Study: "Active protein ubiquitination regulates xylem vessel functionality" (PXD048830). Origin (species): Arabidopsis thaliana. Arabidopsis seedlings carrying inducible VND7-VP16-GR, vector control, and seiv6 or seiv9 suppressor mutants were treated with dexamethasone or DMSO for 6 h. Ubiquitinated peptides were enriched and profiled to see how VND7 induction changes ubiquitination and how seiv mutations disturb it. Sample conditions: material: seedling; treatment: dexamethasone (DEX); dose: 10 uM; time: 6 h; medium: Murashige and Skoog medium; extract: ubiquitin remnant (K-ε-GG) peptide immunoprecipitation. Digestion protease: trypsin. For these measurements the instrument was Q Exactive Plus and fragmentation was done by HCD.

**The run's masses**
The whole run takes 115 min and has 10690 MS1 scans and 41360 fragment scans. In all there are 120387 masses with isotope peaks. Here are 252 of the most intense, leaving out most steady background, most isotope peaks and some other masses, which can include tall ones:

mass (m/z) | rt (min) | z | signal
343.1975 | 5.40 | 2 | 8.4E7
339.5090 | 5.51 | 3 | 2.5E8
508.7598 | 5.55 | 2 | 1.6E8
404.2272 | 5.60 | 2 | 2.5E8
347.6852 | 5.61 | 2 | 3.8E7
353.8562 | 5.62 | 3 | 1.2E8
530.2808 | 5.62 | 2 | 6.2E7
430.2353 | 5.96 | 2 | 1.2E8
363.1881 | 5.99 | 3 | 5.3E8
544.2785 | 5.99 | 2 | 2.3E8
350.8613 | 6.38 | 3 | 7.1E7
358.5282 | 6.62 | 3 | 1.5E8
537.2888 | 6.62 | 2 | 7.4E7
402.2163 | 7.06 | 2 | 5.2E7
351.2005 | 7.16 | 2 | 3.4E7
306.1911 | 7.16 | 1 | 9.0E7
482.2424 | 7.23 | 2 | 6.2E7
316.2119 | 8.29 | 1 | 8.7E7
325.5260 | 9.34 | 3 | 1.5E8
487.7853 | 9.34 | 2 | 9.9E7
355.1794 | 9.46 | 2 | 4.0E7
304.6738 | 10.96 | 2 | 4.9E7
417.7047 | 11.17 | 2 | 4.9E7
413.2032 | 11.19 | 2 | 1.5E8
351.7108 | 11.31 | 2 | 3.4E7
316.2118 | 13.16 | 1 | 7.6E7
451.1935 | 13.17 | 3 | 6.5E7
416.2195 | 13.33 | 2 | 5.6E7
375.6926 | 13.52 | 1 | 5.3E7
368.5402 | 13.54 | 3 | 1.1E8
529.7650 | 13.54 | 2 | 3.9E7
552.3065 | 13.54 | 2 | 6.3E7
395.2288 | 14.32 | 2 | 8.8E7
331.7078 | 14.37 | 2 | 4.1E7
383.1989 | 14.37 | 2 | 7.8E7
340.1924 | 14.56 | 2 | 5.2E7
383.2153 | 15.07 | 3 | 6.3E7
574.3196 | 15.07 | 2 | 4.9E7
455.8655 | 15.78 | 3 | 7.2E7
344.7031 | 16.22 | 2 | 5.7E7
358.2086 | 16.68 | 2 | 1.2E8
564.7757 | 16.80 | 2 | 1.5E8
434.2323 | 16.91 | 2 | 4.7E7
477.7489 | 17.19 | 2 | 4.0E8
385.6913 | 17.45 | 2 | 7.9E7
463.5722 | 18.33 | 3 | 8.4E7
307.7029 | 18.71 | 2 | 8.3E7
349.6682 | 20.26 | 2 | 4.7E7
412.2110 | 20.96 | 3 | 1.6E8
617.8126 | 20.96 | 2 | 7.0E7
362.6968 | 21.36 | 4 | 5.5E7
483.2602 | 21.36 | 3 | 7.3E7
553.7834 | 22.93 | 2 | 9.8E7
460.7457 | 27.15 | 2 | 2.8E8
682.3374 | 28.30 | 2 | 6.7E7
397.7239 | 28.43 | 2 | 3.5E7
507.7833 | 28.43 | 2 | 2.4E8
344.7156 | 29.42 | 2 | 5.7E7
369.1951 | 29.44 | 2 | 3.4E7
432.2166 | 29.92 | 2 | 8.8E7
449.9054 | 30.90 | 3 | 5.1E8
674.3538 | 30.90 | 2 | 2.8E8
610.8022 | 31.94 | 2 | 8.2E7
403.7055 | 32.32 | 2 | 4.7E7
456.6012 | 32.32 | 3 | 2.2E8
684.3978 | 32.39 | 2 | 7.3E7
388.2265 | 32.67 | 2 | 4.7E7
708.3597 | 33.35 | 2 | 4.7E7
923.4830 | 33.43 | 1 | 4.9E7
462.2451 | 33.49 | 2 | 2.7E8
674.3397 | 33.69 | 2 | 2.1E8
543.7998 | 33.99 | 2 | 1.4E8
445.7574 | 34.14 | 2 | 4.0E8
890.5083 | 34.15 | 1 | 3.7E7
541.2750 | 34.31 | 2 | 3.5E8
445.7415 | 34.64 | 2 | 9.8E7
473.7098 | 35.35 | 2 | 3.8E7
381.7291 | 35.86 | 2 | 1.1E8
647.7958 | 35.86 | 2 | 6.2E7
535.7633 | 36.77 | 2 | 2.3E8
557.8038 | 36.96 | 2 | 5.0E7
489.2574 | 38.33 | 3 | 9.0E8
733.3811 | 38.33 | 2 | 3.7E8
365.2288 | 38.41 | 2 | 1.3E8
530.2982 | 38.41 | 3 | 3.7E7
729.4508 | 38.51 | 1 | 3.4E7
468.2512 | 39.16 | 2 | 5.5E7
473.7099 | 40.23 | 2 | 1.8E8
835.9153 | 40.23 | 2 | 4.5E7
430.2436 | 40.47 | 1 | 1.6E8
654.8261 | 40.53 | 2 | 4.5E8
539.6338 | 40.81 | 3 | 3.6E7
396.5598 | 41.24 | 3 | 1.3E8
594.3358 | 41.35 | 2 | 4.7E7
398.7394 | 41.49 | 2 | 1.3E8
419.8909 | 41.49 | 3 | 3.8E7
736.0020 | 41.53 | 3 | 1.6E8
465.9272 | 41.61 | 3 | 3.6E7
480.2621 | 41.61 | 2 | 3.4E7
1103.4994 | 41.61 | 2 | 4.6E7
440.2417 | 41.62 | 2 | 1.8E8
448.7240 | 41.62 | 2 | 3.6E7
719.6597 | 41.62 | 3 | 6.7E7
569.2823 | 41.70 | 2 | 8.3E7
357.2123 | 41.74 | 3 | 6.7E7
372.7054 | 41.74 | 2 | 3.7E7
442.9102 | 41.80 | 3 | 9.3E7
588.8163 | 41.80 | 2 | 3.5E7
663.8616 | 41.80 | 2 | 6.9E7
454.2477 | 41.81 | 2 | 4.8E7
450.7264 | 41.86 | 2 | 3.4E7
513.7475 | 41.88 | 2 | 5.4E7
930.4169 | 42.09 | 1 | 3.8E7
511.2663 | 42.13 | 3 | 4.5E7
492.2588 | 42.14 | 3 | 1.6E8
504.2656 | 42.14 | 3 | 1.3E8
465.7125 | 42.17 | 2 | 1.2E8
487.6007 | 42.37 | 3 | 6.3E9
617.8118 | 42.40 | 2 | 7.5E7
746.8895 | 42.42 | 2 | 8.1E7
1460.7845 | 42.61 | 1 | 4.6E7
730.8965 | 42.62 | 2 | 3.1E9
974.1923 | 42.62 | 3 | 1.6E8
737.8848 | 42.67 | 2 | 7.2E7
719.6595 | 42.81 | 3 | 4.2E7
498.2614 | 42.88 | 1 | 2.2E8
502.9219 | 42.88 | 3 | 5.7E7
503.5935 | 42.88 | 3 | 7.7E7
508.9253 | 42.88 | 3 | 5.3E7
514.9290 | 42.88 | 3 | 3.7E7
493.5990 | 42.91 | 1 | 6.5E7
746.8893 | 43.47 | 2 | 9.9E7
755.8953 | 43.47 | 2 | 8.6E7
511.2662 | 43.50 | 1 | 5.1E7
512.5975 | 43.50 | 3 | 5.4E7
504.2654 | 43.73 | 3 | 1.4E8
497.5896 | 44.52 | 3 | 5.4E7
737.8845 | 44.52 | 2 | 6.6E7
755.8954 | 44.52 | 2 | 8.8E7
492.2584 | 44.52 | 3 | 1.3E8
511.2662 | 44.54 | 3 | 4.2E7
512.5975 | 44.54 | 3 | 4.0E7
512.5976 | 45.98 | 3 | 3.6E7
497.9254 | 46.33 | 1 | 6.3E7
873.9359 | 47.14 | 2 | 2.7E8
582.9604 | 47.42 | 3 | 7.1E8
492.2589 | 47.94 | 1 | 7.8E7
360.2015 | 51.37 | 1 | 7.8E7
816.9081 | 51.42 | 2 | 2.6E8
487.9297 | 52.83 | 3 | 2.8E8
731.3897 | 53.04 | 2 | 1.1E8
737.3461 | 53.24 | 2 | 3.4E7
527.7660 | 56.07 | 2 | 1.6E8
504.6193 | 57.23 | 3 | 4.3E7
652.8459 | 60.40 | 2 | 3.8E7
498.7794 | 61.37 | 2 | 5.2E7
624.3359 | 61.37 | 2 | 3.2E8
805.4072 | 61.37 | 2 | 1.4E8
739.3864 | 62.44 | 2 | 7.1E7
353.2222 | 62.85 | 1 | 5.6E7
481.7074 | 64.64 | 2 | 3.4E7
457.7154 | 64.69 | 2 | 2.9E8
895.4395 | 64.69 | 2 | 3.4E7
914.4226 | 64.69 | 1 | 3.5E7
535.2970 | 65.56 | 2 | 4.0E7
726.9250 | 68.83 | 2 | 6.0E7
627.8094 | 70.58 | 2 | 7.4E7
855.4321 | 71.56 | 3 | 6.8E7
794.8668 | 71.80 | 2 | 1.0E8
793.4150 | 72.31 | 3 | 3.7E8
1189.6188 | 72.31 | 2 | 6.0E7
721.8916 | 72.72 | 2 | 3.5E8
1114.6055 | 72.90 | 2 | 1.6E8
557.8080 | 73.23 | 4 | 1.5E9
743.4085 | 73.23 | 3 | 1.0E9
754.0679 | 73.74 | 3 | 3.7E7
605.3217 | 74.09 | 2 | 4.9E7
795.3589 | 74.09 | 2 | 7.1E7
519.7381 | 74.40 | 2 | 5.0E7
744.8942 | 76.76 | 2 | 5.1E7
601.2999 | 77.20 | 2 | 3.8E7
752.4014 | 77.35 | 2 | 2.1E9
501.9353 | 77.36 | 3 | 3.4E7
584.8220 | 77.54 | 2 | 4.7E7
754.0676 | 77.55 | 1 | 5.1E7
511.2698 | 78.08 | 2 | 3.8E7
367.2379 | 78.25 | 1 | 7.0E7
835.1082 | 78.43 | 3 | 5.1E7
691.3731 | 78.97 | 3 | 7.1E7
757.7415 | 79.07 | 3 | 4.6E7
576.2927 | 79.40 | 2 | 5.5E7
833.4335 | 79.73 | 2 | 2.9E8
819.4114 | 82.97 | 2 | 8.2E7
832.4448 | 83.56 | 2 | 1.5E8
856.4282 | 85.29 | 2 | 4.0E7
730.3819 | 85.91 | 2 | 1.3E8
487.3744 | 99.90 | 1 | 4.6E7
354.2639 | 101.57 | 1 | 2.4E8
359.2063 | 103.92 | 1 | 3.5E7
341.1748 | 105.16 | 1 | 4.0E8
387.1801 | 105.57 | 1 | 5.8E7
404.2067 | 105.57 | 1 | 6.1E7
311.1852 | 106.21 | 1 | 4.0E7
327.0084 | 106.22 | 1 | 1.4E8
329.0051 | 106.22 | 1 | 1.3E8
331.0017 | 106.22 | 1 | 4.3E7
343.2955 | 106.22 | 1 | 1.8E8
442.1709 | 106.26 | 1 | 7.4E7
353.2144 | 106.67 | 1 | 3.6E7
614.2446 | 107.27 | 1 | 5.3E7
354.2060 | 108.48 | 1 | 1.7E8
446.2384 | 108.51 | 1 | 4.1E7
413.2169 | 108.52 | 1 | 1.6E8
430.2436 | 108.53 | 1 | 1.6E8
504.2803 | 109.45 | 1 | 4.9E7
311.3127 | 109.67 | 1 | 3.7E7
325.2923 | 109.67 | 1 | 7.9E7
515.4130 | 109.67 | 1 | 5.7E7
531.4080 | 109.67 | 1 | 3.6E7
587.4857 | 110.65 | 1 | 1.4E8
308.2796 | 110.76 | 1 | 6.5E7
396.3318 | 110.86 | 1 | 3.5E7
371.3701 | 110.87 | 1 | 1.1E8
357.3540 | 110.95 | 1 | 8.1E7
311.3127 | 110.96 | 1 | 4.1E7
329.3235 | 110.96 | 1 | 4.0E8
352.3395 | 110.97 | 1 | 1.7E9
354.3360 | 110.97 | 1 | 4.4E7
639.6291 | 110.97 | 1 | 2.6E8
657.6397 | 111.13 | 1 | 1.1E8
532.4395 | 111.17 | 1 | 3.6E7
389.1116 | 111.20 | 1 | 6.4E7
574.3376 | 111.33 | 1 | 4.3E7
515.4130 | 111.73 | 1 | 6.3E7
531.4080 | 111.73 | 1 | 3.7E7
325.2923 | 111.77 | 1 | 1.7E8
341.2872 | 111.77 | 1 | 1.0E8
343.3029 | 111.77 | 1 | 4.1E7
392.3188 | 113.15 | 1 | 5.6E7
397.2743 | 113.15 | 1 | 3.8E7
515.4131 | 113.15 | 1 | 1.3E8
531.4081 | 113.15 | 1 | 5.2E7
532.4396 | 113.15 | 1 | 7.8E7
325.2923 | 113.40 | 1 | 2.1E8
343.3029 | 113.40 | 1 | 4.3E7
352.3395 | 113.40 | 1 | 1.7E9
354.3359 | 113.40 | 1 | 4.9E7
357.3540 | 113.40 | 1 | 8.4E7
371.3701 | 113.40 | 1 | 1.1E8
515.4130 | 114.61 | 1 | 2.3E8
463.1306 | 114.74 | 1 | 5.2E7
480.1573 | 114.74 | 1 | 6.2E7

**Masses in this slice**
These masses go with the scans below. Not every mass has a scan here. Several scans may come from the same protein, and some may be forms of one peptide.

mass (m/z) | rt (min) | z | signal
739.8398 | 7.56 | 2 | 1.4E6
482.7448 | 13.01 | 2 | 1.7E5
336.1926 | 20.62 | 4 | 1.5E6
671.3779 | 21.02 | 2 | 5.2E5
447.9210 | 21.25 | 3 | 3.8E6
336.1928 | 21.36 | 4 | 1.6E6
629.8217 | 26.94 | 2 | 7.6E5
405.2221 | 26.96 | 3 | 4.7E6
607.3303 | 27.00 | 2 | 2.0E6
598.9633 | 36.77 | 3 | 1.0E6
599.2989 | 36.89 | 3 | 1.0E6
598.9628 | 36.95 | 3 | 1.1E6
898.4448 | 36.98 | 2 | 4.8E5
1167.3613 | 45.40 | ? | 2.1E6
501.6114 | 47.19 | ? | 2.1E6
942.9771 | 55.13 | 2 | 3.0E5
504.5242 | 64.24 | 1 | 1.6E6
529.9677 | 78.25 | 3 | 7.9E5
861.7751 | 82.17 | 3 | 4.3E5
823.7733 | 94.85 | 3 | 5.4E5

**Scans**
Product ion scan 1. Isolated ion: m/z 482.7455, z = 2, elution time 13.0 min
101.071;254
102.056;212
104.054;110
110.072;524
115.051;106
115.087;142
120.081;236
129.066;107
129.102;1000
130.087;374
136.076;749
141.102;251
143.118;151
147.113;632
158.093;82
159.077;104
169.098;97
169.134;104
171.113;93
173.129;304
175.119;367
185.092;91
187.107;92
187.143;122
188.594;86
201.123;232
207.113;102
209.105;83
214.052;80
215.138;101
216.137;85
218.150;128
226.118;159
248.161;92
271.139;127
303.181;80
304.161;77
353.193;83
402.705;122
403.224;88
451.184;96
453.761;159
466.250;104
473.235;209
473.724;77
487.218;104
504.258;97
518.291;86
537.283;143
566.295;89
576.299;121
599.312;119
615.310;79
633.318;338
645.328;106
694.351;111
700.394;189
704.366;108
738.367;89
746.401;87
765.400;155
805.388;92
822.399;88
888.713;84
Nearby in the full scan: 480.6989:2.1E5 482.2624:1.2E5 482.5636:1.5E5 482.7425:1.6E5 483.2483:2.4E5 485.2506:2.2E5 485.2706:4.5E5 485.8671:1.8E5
Peak labels: 101.071 [imm Q]; 102.056 [imm E]; 115.087 [a2]; 136.076 [imm Y]; 158.093 [y1-17]; 175.119 [y1]; 271.139 [b3]; 304.161 [y2]; 402.705 [y6-18^2]; 403.224 [y3]; 566.295 [y4]; 694.351 [y5]; 805.388 [y6-17]; 822.399 [y6]
Proposed peptide: AAQQYVER
ID confidence: 90%
Protein: Adenylosuccinate synthetase, chloroplastic (PURA, Q96529)

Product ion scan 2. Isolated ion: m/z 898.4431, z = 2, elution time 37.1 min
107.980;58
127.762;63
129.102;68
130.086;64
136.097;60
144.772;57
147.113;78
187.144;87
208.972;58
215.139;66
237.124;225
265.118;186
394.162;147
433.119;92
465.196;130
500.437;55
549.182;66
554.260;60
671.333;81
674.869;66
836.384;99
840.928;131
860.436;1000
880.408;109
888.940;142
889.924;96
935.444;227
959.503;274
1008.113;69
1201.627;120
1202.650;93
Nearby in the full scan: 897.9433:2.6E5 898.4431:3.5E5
Peak labels: 129.102 [y1-18]; 130.086 [y1-17]; 147.113 [y1]; 237.124 [a2]; 265.118 [b2]; 394.162 [b3]; 465.196 [b4]; 836.384 [b6]; 860.436 [y8]; 888.940 [precursor-18^2]; 935.444 [b7]; 959.503 [y9]; 1201.627 [y10]
Proposed peptide: TYEAEK(gg)VPTGEELSK via the M+1 peak
ID confidence: 99%
Protein: Calcium-transporting ATPase 8, plasma membrane-type (ACA8, Q9LF79)

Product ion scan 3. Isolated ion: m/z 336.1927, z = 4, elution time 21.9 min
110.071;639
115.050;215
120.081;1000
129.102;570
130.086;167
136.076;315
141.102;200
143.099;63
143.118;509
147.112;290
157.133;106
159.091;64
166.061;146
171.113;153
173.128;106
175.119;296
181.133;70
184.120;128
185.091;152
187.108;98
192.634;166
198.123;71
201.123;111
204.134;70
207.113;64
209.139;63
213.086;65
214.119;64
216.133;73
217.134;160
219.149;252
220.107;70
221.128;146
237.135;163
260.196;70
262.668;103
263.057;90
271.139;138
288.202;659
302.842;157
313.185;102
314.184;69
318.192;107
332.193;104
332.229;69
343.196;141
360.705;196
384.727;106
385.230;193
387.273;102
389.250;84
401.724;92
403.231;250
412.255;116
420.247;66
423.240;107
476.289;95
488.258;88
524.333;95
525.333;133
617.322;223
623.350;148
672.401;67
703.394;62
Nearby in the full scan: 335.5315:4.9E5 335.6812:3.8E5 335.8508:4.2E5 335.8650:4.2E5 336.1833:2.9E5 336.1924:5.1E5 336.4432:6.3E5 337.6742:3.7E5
Peak labels: 175.119 [y1]; 198.123 [b2-18]; 216.133 [b2]; 288.202 [y2]; 313.185 [b3]; 403.231 [y3]; 412.255 [b4]; 617.322 [y5]
Proposed peptide: KSPVAK(gg)DVDLR
ID confidence: 99%
Protein: Cell division control protein 48 homolog D (CDC48D, Q9SCN8)

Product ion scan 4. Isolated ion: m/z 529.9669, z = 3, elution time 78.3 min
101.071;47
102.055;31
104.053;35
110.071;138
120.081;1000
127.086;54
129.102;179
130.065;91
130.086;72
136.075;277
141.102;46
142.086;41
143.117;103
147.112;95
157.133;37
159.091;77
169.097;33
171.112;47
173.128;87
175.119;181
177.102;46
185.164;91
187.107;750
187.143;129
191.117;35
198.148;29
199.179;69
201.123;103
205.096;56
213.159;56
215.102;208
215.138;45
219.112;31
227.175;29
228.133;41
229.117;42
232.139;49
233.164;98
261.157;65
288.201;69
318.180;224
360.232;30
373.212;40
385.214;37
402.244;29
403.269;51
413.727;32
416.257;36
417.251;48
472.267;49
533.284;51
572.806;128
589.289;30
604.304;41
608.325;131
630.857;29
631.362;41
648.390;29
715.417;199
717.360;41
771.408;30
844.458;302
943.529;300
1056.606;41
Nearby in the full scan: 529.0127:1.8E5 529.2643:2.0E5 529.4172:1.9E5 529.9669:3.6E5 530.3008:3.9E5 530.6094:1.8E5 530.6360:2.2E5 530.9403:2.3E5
Peak labels: 101.071 [imm Q]; 102.055 [imm E]; 120.081 [imm F]; 143.117 [internal LG-28]; 171.112 [internal LG]; 175.119 [y1]; 177.102 [internal GF-28]; 185.164 [internal VL-28]; 187.107 [a2]; 201.123 [internal VE-28]; 205.096 [internal GF]; 213.159 [internal VL]; 215.102 [b2]; 229.117 [internal VE]; 233.164 [internal FI-28]; 261.157 [internal FI]; 288.201 [y2]; 318.180 [internal LGF]; 413.727 [y6-18^2]; 416.257 [y3]; 472.267 [y7^2]; 630.857 [y10^2]; 631.362 [y10^2 iso1]; 715.417 [y5]; 844.458 [y6]; 943.529 [y7]; 1056.606 [y8]
Proposed peptide: DVLGFIVEGK(gg)QIR
ID confidence: 99%
Protein: Sphingosine kinase 2 (SPHK2, F2Y4A3)

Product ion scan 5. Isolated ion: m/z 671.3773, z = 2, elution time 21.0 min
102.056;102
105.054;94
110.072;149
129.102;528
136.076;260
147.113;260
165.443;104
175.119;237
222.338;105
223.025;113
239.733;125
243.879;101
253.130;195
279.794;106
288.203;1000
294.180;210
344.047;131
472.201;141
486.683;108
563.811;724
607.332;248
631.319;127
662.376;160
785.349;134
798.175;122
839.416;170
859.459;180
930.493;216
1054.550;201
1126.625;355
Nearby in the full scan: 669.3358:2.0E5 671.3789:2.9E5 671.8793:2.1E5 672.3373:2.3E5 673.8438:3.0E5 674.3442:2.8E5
Peak labels: 175.119 [y1]; 288.203 [y2]; 563.811 [y9^2]; 607.332 [y10^2]; 662.376 [precursor-18^2]; 859.459 [y6]; 930.493 [y7]; 1054.550 [b9]; 1126.625 [y9]
Proposed peptide: KSPVAK(gg)DVDLR
ID confidence: 99%
Protein: Cell division control protein 48 homolog D (CDC48D, Q9SCN8)

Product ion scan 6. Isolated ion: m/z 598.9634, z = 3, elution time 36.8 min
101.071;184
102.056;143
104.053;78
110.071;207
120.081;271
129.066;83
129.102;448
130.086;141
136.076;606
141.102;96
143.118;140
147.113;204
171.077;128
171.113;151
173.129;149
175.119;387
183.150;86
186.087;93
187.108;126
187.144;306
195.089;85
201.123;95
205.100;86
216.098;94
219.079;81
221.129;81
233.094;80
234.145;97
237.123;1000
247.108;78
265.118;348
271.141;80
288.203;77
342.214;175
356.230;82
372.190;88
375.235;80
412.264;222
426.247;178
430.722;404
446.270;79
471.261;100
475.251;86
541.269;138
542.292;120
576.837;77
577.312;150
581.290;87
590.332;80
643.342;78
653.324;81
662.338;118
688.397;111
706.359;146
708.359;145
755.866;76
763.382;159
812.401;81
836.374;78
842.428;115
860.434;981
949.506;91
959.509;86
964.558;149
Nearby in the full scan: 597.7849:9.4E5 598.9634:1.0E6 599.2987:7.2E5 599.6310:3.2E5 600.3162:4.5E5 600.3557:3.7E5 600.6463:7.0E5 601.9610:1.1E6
Peak labels: 102.056 [imm E]; 129.102 [y1-18]; 130.086 [y1-17]; 136.076 [imm Y]; 147.113 [y1]; 173.129 [internal LS-28]; 201.123 [internal LS]; 234.145 [y2]; 237.123 [a2]; 247.108 [b2-18]; 265.118 [b2]; 342.214 [internal K(gg)V]; 372.190 [internal EK(gg)]; 430.722 [y8^2]; 542.292 [internal AEK(gg)V]; 662.338 [y6]; 763.382 [y7]; 836.374 [b6]; 842.428 [y8-18]; 860.434 [y8]; 959.509 [y9]
Proposed peptide: TYEAEK(gg)VPTGEELSK
ID confidence: 99%
Protein: Calcium-transporting ATPase 8, plasma membrane-type (ACA8, Q9LF79)

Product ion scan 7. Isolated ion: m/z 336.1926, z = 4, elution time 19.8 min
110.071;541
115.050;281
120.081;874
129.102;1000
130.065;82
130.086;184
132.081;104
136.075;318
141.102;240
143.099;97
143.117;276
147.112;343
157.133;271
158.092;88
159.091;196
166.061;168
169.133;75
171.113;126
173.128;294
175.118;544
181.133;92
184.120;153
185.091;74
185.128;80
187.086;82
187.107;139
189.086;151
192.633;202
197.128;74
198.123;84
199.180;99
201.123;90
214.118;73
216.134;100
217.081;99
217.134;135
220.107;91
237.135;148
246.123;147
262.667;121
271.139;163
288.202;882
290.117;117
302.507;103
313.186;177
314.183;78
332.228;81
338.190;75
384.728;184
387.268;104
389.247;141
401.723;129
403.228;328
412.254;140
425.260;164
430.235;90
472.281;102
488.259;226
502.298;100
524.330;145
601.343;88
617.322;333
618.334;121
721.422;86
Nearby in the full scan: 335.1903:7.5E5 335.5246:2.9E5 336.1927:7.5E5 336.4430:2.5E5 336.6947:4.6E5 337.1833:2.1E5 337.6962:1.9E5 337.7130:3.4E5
The same precursor as scan 3, but 2 min earlier. Shared peaks include that scan's b2, b3, b4, y1, y2, y3 and y5.
Peak labels: 158.092 [y1-17]; 175.118 [y1]; 198.123 [b2-18]; 216.134 [b2]; 288.202 [y2]; 313.186 [b3]; 403.228 [y3]; 412.254 [b4]; 430.235 [y6^2]; 502.298 [y4]; 617.322 [y5]
Proposed peptide: KSPVAK(gg)DVDLR
ID confidence: 99%
Protein: Cell division control protein 48 homolog D (CDC48D, Q9SCN8)

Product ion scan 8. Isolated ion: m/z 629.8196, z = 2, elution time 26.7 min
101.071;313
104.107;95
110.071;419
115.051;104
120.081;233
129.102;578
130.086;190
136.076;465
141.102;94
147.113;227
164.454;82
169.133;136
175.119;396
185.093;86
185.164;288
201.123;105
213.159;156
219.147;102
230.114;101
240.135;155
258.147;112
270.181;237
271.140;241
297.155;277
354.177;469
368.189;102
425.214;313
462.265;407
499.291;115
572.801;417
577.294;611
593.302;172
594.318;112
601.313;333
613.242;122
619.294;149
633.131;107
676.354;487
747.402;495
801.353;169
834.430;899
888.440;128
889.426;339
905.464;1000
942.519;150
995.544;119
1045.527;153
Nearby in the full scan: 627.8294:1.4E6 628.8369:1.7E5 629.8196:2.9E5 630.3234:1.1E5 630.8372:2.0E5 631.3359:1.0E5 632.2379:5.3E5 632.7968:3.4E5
Peak labels: 101.071 [imm Q]; 175.119 [y1]; 201.123 [internal SI]; 230.114 [internal ASA]; 354.177 [b2]; 425.214 [b3]; 462.265 [y4]; 577.294 [y5]; 747.402 [y7]; 834.430 [y8]; 888.440 [y9-17]; 905.464 [y9]
Proposed peptide: (pyro)-QK(gg)ASAVDSSIR
ID confidence: 90%
Protein: TMPIT-like protein (AXX17_At4g11700, A0A178V3Y1)

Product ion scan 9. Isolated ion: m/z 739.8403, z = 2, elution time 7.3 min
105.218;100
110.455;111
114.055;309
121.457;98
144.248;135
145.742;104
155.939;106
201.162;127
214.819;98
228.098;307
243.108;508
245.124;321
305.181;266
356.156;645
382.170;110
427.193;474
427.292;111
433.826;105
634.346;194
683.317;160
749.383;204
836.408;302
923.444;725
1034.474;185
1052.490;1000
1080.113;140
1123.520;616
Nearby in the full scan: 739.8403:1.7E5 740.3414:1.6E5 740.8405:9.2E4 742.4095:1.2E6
Peak labels: 114.055 [b1]; 228.098 [b2]; 243.108 [internal NQ]; 305.181 [y3]; 356.156 [b3]; 427.193 [b4]; 634.346 [y5]; 683.317 [y12^2]; 749.383 [y6]; 836.408 [y7]; 923.444 [y8]; 1034.474 [y9-18]; 1052.490 [y9]; 1123.520 [y10]
Proposed peptide: (ac)-ANQAESSDSK(gg)GTK
ID confidence: 98%
Protein: Cell division control protein 48 homolog D (CDC48D, Q9SCN8)

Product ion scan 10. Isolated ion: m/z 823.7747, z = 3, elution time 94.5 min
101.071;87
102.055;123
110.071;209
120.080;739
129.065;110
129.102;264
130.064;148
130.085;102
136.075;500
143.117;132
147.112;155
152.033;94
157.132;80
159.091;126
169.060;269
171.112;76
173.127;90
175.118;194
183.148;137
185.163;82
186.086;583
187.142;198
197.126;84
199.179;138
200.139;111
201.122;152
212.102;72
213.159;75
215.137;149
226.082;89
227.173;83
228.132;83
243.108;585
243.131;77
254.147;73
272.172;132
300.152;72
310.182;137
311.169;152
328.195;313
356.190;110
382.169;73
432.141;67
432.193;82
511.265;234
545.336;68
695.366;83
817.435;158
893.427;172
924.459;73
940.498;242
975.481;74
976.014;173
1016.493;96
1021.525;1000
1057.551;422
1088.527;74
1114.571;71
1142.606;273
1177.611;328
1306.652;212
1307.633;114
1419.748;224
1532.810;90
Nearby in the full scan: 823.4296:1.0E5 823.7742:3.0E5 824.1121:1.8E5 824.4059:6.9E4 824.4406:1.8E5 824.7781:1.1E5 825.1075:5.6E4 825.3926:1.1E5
Peak labels: 101.071 [imm Q]; 102.055 [imm E]; 120.080 [imm F]; 129.102 [y1-18]; 130.085 [y1-17]; 136.075 [imm Y]; 143.117 [internal GI-28]; 147.112 [y1]; 169.060 [b2-17]; 171.112 [internal GI]; 173.127 [internal VT-28]; 186.086 [b2]; 187.142 [internal TL-28]; 197.126 [internal VP]; 199.179 [internal LL-28]; 200.139 [y3-17^2]; 201.122 [internal VT]; 215.137 [internal TL]; 226.082 [b3-17]; 227.173 [internal LL]; 243.108 [b3]; 243.131 [internal LE]; 254.147 [internal GVP]; 300.152 [internal LEG]; 328.195 [a4]; 356.190 [b4]; 511.265 [y8^2]; 545.336 [y4]; 817.435 [y14^2]; 940.498 [y16^2]; 976.014 [y17^2]; 1021.525 [y8]; 1057.551 [y18^2]; 1142.606 [y20^2]; 1177.611 [y10]; 1306.652 [y11]; 1419.748 [y12]; 1532.810 [y13]
Proposed peptide: GQGIYAFVTLLEGVPYSEELRK
ID confidence: 99%
Protein: Acetyl-coenzyme A synthetase, chloroplastic/glyoxysomal (ACS, B9DGD6)

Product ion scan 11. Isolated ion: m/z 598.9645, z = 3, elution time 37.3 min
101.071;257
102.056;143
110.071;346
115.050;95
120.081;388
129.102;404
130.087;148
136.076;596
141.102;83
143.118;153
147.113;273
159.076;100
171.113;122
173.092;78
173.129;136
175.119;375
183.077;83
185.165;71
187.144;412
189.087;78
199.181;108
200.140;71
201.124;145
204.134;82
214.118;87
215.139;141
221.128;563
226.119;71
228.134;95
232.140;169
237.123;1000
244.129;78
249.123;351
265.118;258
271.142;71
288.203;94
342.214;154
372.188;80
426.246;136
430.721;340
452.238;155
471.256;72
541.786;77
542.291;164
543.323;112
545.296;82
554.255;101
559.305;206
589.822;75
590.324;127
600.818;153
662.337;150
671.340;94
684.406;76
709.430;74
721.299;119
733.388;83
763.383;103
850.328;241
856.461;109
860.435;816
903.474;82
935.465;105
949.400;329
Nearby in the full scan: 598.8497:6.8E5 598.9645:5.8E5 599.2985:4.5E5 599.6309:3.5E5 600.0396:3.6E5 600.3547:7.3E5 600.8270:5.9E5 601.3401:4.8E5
Same precursor as scan 6. Shared peaks include that scan's b2, y1, y6, y7, y8 and y8^2.
Peak labels: 102.056 [imm E]; 129.102 [y1-18]; 130.087 [y1-17]; 136.076 [imm Y]; 147.113 [y1]; 237.123 [a2]; 265.118 [b2]; 430.721 [y8^2]; 471.256 [internal EK(gg)V]; 542.291 [internal AEK(gg)V]; 662.337 [y6]; 763.383 [y7]; 860.435 [y8]
Proposed peptide: TYEAEK(gg)VPTGEELSK
ID confidence: 90%
Protein: Calcium-transporting ATPase 8, plasma membrane-type (ACA8, Q9LF79)

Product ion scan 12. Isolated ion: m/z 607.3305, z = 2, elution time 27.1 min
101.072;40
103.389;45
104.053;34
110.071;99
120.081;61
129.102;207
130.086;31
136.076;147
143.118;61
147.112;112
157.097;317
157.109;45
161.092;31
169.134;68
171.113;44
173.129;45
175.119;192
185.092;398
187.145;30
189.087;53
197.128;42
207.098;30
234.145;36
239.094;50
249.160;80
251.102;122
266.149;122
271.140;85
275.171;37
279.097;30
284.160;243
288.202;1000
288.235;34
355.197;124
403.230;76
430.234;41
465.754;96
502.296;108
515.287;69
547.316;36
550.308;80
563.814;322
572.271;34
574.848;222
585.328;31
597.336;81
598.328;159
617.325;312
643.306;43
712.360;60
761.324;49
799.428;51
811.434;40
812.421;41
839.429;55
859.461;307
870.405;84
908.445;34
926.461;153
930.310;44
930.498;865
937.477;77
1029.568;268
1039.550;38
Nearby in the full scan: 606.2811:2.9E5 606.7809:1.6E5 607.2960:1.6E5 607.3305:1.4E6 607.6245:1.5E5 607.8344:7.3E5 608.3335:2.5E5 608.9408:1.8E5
Relative to scan 5, this peptide measures about 128.09 Da lighter. Shared peaks include that scan's y1, y2, y6, y7 and y9^2. Moved by the same mass: that scan's b9 to 926.461 (b8 here).
Peak labels: 143.118 [internal VA-28]; 157.097 [a2]; 157.109 [y1-18]; 169.134 [internal PV-28]; 171.113 [internal VA]; 175.119 [y1]; 185.092 [b2]; 197.128 [internal PV]; 266.149 [b3-18]; 284.160 [b3]; 288.202 [y2]; 355.197 [b4]; 403.230 [y3]; 430.234 [y6^2]; 465.754 [y7^2]; 502.296 [y4]; 515.287 [y8^2]; 563.814 [y9^2]; 572.271 [internal K(gg)DVD]; 597.336 [b5]; 598.328 [precursor-18^2]; 617.325 [y5]; 712.360 [b6]; 811.434 [b7]; 859.461 [y6]; 908.445 [b8-18]; 926.461 [b8]; 930.498 [y7]; 1029.568 [y8]; 1039.550 [b9]
Proposed peptide: SPVAK(gg)DVDLR
ID confidence: 99%
Protein: Cell division control protein 48 homolog D (CDC48D, Q9SCN8)

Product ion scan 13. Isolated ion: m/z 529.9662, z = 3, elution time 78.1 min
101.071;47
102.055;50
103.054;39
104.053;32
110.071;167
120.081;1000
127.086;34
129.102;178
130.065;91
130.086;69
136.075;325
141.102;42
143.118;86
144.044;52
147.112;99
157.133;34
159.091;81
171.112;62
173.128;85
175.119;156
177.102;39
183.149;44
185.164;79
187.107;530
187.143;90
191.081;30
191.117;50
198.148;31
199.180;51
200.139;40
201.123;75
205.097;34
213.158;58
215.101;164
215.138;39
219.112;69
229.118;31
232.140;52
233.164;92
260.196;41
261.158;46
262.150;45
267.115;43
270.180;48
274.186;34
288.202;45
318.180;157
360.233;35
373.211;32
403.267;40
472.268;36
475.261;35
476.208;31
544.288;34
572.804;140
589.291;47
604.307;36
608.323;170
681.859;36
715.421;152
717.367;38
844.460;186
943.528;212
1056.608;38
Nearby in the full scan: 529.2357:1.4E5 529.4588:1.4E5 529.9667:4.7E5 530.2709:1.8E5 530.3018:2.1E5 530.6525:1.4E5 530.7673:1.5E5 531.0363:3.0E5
The same precursor as scan 4 and at about the same time. Recurring here: scan 4's b2, y1, y2, y5, y6, y7, y7^2 and y8.
Peak labels: 101.071 [imm Q]; 102.055 [imm E]; 120.081 [imm F]; 143.118 [internal LG-28]; 171.112 [internal LG]; 175.119 [y1]; 177.102 [internal GF-28]; 185.164 [internal VL-28]; 187.107 [a2]; 201.123 [internal VE-28]; 205.097 [internal GF]; 213.158 [internal VL]; 215.101 [b2]; 229.118 [internal VE]; 233.164 [internal FI-28]; 261.158 [internal FI]; 270.180 [internal VLG]; 288.202 [y2]; 318.180 [internal LGF]; 472.268 [y7^2]; 715.421 [y5]; 844.460 [y6]; 943.528 [y7]; 1056.608 [y8]
Proposed peptide: DVLGFIVEGK(gg)QIR
ID confidence: 99%
Protein: Sphingosine kinase 2 (SPHK2, F2Y4A3)

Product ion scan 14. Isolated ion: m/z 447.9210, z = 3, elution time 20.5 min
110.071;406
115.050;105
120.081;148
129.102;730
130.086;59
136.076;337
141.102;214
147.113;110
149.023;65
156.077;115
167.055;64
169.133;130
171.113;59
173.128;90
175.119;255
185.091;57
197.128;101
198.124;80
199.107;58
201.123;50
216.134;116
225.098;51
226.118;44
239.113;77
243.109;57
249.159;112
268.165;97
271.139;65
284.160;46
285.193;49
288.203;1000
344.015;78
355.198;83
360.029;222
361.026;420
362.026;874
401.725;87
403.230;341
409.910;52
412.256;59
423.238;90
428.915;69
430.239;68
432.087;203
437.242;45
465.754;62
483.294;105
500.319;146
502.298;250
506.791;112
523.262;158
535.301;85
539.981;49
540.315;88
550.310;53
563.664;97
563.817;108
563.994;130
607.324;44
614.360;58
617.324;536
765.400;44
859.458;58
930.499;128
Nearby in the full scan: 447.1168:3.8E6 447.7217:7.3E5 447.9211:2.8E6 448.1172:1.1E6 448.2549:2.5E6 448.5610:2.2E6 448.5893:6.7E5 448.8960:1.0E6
Same neutral mass as scan 7, in a different charge state. The peaks in common include scan 7's b2, b4, y1, y2, y3, y4, y5 and y6^2.
Peak labels: 175.119 [y1]; 198.124 [b2-18]; 199.107 [b2-17]; 216.134 [b2]; 268.165 [internal PVA]; 284.160 [internal SPV]; 285.193 [a3]; 288.203 [y2]; 355.198 [internal SPVA]; 403.230 [y3]; 412.256 [b4]; 430.239 [y6^2]; 465.754 [y7^2]; 483.294 [b5]; 502.298 [y4]; 563.817 [y9^2]; 607.324 [y10^2]; 617.324 [y5]; 859.458 [y6]; 930.499 [y7]
Proposed peptide: KSPVAK(gg)DVDLR
ID confidence: 99%
Protein: Cell division control protein 48 homolog D (CDC48D, Q9SCN8)

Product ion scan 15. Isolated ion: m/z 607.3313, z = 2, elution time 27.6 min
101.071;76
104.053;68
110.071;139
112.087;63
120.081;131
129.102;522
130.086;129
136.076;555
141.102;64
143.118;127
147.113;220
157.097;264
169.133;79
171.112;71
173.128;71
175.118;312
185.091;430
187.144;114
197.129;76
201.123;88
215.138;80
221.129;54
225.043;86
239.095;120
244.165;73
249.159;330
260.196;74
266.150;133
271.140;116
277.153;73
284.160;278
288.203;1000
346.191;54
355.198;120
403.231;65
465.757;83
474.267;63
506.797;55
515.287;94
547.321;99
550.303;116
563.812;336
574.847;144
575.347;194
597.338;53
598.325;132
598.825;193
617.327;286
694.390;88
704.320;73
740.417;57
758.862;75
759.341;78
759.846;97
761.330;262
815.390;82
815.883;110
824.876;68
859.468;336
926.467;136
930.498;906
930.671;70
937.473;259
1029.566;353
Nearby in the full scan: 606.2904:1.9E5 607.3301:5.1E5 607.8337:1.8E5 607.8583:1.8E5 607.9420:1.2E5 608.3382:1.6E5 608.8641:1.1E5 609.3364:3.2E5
The same precursor as scan 12. Shared peaks include that scan's y3, y5, y6, y7, y7^2, y8, y8^2 and y9^2.
Peak labels: 112.087 [imm R-17]; 143.118 [internal VA-28]; 157.097 [a2]; 169.133 [internal PV-28]; 171.112 [internal VA]; 175.118 [y1]; 185.091 [b2]; 197.129 [internal PV]; 266.150 [b3-18]; 284.160 [b3]; 288.203 [y2]; 355.198 [b4]; 403.231 [y3]; 465.757 [y7^2]; 515.287 [y8^2]; 563.812 [y9^2]; 597.338 [b5]; 598.325 [precursor-18^2]; 598.825 [precursor-17^2]; 617.327 [y5]; 859.468 [y6]; 926.467 [b8]; 930.498 [y7]; 1029.566 [y8]
Proposed peptide: SPVAK(gg)DVDLR
ID confidence: 99%
Protein: Cell division control protein 48 homolog D (CDC48D, Q9SCN8)

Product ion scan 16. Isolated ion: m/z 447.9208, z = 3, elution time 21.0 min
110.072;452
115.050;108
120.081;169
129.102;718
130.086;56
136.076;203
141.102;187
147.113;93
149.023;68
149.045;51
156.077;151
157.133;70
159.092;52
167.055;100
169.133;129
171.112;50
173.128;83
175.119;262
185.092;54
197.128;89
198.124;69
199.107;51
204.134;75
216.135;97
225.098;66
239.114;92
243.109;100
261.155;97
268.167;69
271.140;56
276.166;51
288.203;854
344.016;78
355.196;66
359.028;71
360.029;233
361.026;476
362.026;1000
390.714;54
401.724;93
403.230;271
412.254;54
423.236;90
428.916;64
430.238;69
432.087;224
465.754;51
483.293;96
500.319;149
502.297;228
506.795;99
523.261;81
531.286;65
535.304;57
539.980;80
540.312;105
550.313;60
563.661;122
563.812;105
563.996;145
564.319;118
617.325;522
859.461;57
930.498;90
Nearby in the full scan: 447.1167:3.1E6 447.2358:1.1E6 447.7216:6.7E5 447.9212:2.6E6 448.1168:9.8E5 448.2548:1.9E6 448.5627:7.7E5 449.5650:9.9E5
The same neutral mass as scan 5, at another charge and at about the same time. Recurring here: that scan's y1, y2, y6, y7 and y9^2.
Peak labels: 175.119 [y1]; 198.124 [b2-18]; 199.107 [b2-17]; 216.135 [b2]; 268.167 [internal PVA]; 288.203 [y2]; 355.196 [internal SPVA]; 403.230 [y3]; 412.254 [b4]; 430.238 [y6^2]; 465.754 [y7^2]; 483.293 [b5]; 502.297 [y4]; 563.812 [y9^2]; 564.319 [y9^2 iso1]; 617.325 [y5]; 859.461 [y6]; 930.498 [y7]
Proposed peptide: KSPVAK(gg)DVDLR
ID confidence: 99%
Protein: Cell division control protein 48 homolog D (CDC48D, Q9SCN8)

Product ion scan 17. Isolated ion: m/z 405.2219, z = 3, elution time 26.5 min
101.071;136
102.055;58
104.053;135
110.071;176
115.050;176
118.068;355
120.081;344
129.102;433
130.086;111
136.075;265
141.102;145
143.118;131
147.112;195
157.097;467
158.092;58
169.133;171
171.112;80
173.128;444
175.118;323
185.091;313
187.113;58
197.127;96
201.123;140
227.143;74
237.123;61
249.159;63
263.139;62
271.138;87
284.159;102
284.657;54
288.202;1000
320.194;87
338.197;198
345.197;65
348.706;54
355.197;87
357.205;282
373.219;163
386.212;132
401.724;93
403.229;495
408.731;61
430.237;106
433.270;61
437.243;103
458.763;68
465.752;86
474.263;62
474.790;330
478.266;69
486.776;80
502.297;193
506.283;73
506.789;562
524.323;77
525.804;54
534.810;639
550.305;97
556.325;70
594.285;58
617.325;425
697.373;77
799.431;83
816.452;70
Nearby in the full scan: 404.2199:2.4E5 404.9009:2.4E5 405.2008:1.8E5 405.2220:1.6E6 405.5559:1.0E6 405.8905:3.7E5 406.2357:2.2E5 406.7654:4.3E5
Same neutral mass as scan 12, in a different charge state. The peaks in common include that scan's b4, y1, y2, y3, y4, y5, y6^2 and y7^2.
Peak labels: 157.097 [a2]; 158.092 [y1-17]; 175.118 [y1]; 185.091 [b2]; 284.159 [b3]; 288.202 [y2]; 355.197 [b4]; 403.229 [y3]; 430.237 [y6^2]; 465.752 [y7^2]; 502.297 [y4]; 506.283 [y8-18^2]; 617.325 [y5]
Proposed peptide: SPVAK(gg)DVDLR
ID confidence: 99%
Protein: Cell division control protein 48 homolog D (CDC48D, Q9SCN8)

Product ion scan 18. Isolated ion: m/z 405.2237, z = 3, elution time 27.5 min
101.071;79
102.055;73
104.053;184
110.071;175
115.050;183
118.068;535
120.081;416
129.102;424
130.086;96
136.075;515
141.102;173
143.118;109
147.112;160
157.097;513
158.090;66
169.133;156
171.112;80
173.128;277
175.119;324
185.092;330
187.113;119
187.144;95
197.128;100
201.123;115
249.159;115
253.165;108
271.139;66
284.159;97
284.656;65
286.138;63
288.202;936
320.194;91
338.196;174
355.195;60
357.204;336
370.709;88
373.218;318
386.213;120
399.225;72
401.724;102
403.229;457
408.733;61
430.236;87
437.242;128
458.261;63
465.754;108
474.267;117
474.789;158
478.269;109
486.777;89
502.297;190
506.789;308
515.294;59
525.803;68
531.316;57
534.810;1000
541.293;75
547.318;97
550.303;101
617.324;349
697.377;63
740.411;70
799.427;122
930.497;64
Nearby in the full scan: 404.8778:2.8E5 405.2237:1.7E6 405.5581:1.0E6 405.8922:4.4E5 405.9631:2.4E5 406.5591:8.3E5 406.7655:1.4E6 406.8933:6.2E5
The same neutral mass as scan 15, in a different charge state and at about the same time. Recurring here: that scan's b3, b4, y1, y2, y3, y5, y7 and y7^2.
Peak labels: 157.097 [a2]; 158.090 [y1-17]; 175.119 [y1]; 185.092 [b2]; 284.159 [b3]; 288.202 [y2]; 355.195 [b4]; 403.229 [y3]; 430.236 [y6^2]; 465.754 [y7^2]; 502.297 [y4]; 617.324 [y5]; 930.497 [y7]
Proposed peptide: SPVAK(gg)DVDLR
ID confidence: 99%
Protein: Cell division control protein 48 homolog D (CDC48D, Q9SCN8)

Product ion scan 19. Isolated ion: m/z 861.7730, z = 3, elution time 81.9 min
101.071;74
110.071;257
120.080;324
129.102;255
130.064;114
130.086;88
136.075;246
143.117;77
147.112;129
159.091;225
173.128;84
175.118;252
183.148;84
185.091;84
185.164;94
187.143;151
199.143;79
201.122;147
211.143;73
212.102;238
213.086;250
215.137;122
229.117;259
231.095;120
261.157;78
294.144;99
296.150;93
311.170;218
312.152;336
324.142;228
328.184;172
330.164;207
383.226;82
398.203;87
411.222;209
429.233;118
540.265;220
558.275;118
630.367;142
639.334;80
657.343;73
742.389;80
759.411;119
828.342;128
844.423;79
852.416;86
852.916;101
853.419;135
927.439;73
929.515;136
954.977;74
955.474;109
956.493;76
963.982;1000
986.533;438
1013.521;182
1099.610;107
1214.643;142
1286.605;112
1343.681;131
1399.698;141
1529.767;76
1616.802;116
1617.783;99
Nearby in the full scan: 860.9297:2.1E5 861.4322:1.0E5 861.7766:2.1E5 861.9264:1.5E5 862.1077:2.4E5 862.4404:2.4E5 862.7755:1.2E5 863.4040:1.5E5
Peak labels: 159.091 [imm W]; 173.128 [internal TV-28]; 175.118 [y1]; 199.143 [internal VV]; 201.122 [internal TV]; 212.102 [internal PN]; 213.086 [b2-18]; 229.117 [internal VE]; 231.095 [b2]; 311.170 [internal VPN]; 312.152 [b3-18]; 328.184 [internal VVE]; 330.164 [b3]; 398.203 [internal PNVS]; 411.222 [b4-18]; 429.233 [b4]; 540.265 [b5-18]; 558.275 [b5]; 630.367 [y4]; 639.334 [b6-18]; 657.343 [b6]; 742.389 [y5-17]; 759.411 [y5]; 929.515 [y7]; 954.977 [y16-18^2]; 955.474 [y16-17^2]; 963.982 [y16^2]; 986.533 [y8]; 1013.521 [y17^2]; 1099.610 [y9]; 1214.643 [y10]; 1343.681 [y11]; 1529.767 [y12]; 1616.802 [y13]
Proposed peptide: ETVVEVPNVSWEDIGGLENVK(gg)R
ID confidence: 99%
Protein: Cell division control protein 48 homolog D (CDC48D, Q9SCN8) (or a close relative)

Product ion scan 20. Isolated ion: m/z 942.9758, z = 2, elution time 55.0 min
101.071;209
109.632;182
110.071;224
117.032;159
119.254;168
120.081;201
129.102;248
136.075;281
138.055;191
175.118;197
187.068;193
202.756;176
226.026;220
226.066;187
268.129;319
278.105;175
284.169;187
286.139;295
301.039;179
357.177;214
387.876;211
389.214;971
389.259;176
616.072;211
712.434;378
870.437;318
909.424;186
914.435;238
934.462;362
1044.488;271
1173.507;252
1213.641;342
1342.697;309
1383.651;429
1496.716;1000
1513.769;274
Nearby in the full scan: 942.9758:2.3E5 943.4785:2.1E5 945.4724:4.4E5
Peak labels: 101.071 [imm Q]; 357.177 [b3]; 389.214 [y2]; 712.434 [y5]; 934.462 [precursor-17^2]; 1173.507 [b9]; 1213.641 [y9]; 1342.697 [y10]; 1383.651 [b11]; 1496.716 [b12]
Proposed peptide: LDQWEESREPLLK(gg)Q
ID confidence: 99%
Protein: Protein DETOXIFICATION 37 (DTX37, O80695)

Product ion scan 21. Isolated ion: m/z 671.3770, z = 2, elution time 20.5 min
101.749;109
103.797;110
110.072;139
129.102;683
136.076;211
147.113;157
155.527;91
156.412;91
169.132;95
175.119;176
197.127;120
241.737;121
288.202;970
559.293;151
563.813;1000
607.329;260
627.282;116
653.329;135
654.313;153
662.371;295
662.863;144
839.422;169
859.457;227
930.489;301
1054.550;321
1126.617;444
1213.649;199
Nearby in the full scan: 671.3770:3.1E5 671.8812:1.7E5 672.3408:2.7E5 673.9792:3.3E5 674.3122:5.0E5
The same precursor as scan 5. The peaks in common include scan 5's b9, y1, y2, y6, y7, y9, y9^2 and y10^2.
Peak labels: 169.132 [internal PV-28]; 175.119 [y1]; 197.127 [internal PV]; 288.202 [y2]; 563.813 [y9^2]; 607.329 [y10^2]; 662.371 [precursor-18^2]; 662.863 [precursor-17^2]; 859.457 [y6]; 930.489 [y7]; 1054.550 [b9]; 1126.617 [y9]; 1213.649 [y10]
Proposed peptide: KSPVAK(gg)DVDLR
ID confidence: 99%
Protein: Cell division control protein 48 homolog D (CDC48D, Q9SCN8)

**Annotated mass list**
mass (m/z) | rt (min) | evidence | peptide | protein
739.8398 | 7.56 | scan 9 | (ac)-ANQAESSDSK(gg)GTK | CDC48D
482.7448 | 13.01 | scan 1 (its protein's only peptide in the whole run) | AAQQYVER | PURA (rests on one peptide)
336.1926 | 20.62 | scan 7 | KSPVAK(gg)DVDLR | CDC48D
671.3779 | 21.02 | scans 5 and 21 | KSPVAK(gg)DVDLR | CDC48D
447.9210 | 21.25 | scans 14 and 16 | KSPVAK(gg)DVDLR | CDC48D
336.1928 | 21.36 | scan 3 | KSPVAK(gg)DVDLR | CDC48D
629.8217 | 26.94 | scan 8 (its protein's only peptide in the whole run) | (pyro)-QK(gg)ASAVDSSIR | TMPIT-like protein (A0A178V3Y1) (rests on one peptide)
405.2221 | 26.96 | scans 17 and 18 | SPVAK(gg)DVDLR | CDC48D
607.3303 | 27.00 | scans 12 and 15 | SPVAK(gg)DVDLR | CDC48D
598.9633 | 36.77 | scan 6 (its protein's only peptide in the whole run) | TYEAEK(gg)VPTGEELSK | ACA8 (rests on one peptide)
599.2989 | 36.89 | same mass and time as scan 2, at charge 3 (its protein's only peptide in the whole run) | TYEAEK(gg)VPTGEELSK via the M+1 peak | ACA8 (rests on one peptide)
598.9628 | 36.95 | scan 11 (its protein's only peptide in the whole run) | TYEAEK(gg)VPTGEELSK | ACA8 (rests on one peptide)
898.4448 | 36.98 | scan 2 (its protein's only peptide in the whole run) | TYEAEK(gg)VPTGEELSK via the M+1 peak | ACA8 (rests on one peptide)
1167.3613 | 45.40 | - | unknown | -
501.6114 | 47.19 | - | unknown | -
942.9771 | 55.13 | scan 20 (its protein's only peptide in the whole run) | LDQWEESREPLLK(gg)Q | DTX37 (rests on one peptide)
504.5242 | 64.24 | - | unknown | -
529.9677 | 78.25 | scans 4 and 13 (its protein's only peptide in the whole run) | DVLGFIVEGK(gg)QIR | SPHK2 (rests on one peptide)
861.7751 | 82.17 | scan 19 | ETVVEVPNVSWEDIGGLENVK(gg)R | CDC48D (or a close relative)
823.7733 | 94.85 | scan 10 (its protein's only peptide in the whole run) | GQGIYAFVTLLEGVPYSEELRK | ACS (rests on one peptide)

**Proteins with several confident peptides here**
- Scans 3, 5, 7, 9, 12, 14, 15, 16, 17, 18, 19 and 21: 4 peptides of Cell division control protein 48 homolog D (CDC48D, Q9SCN8). These scans cover residues 2-14, 470-491 and 667-677 of its 815 residues. 1 of the peptides could also come from a close relative.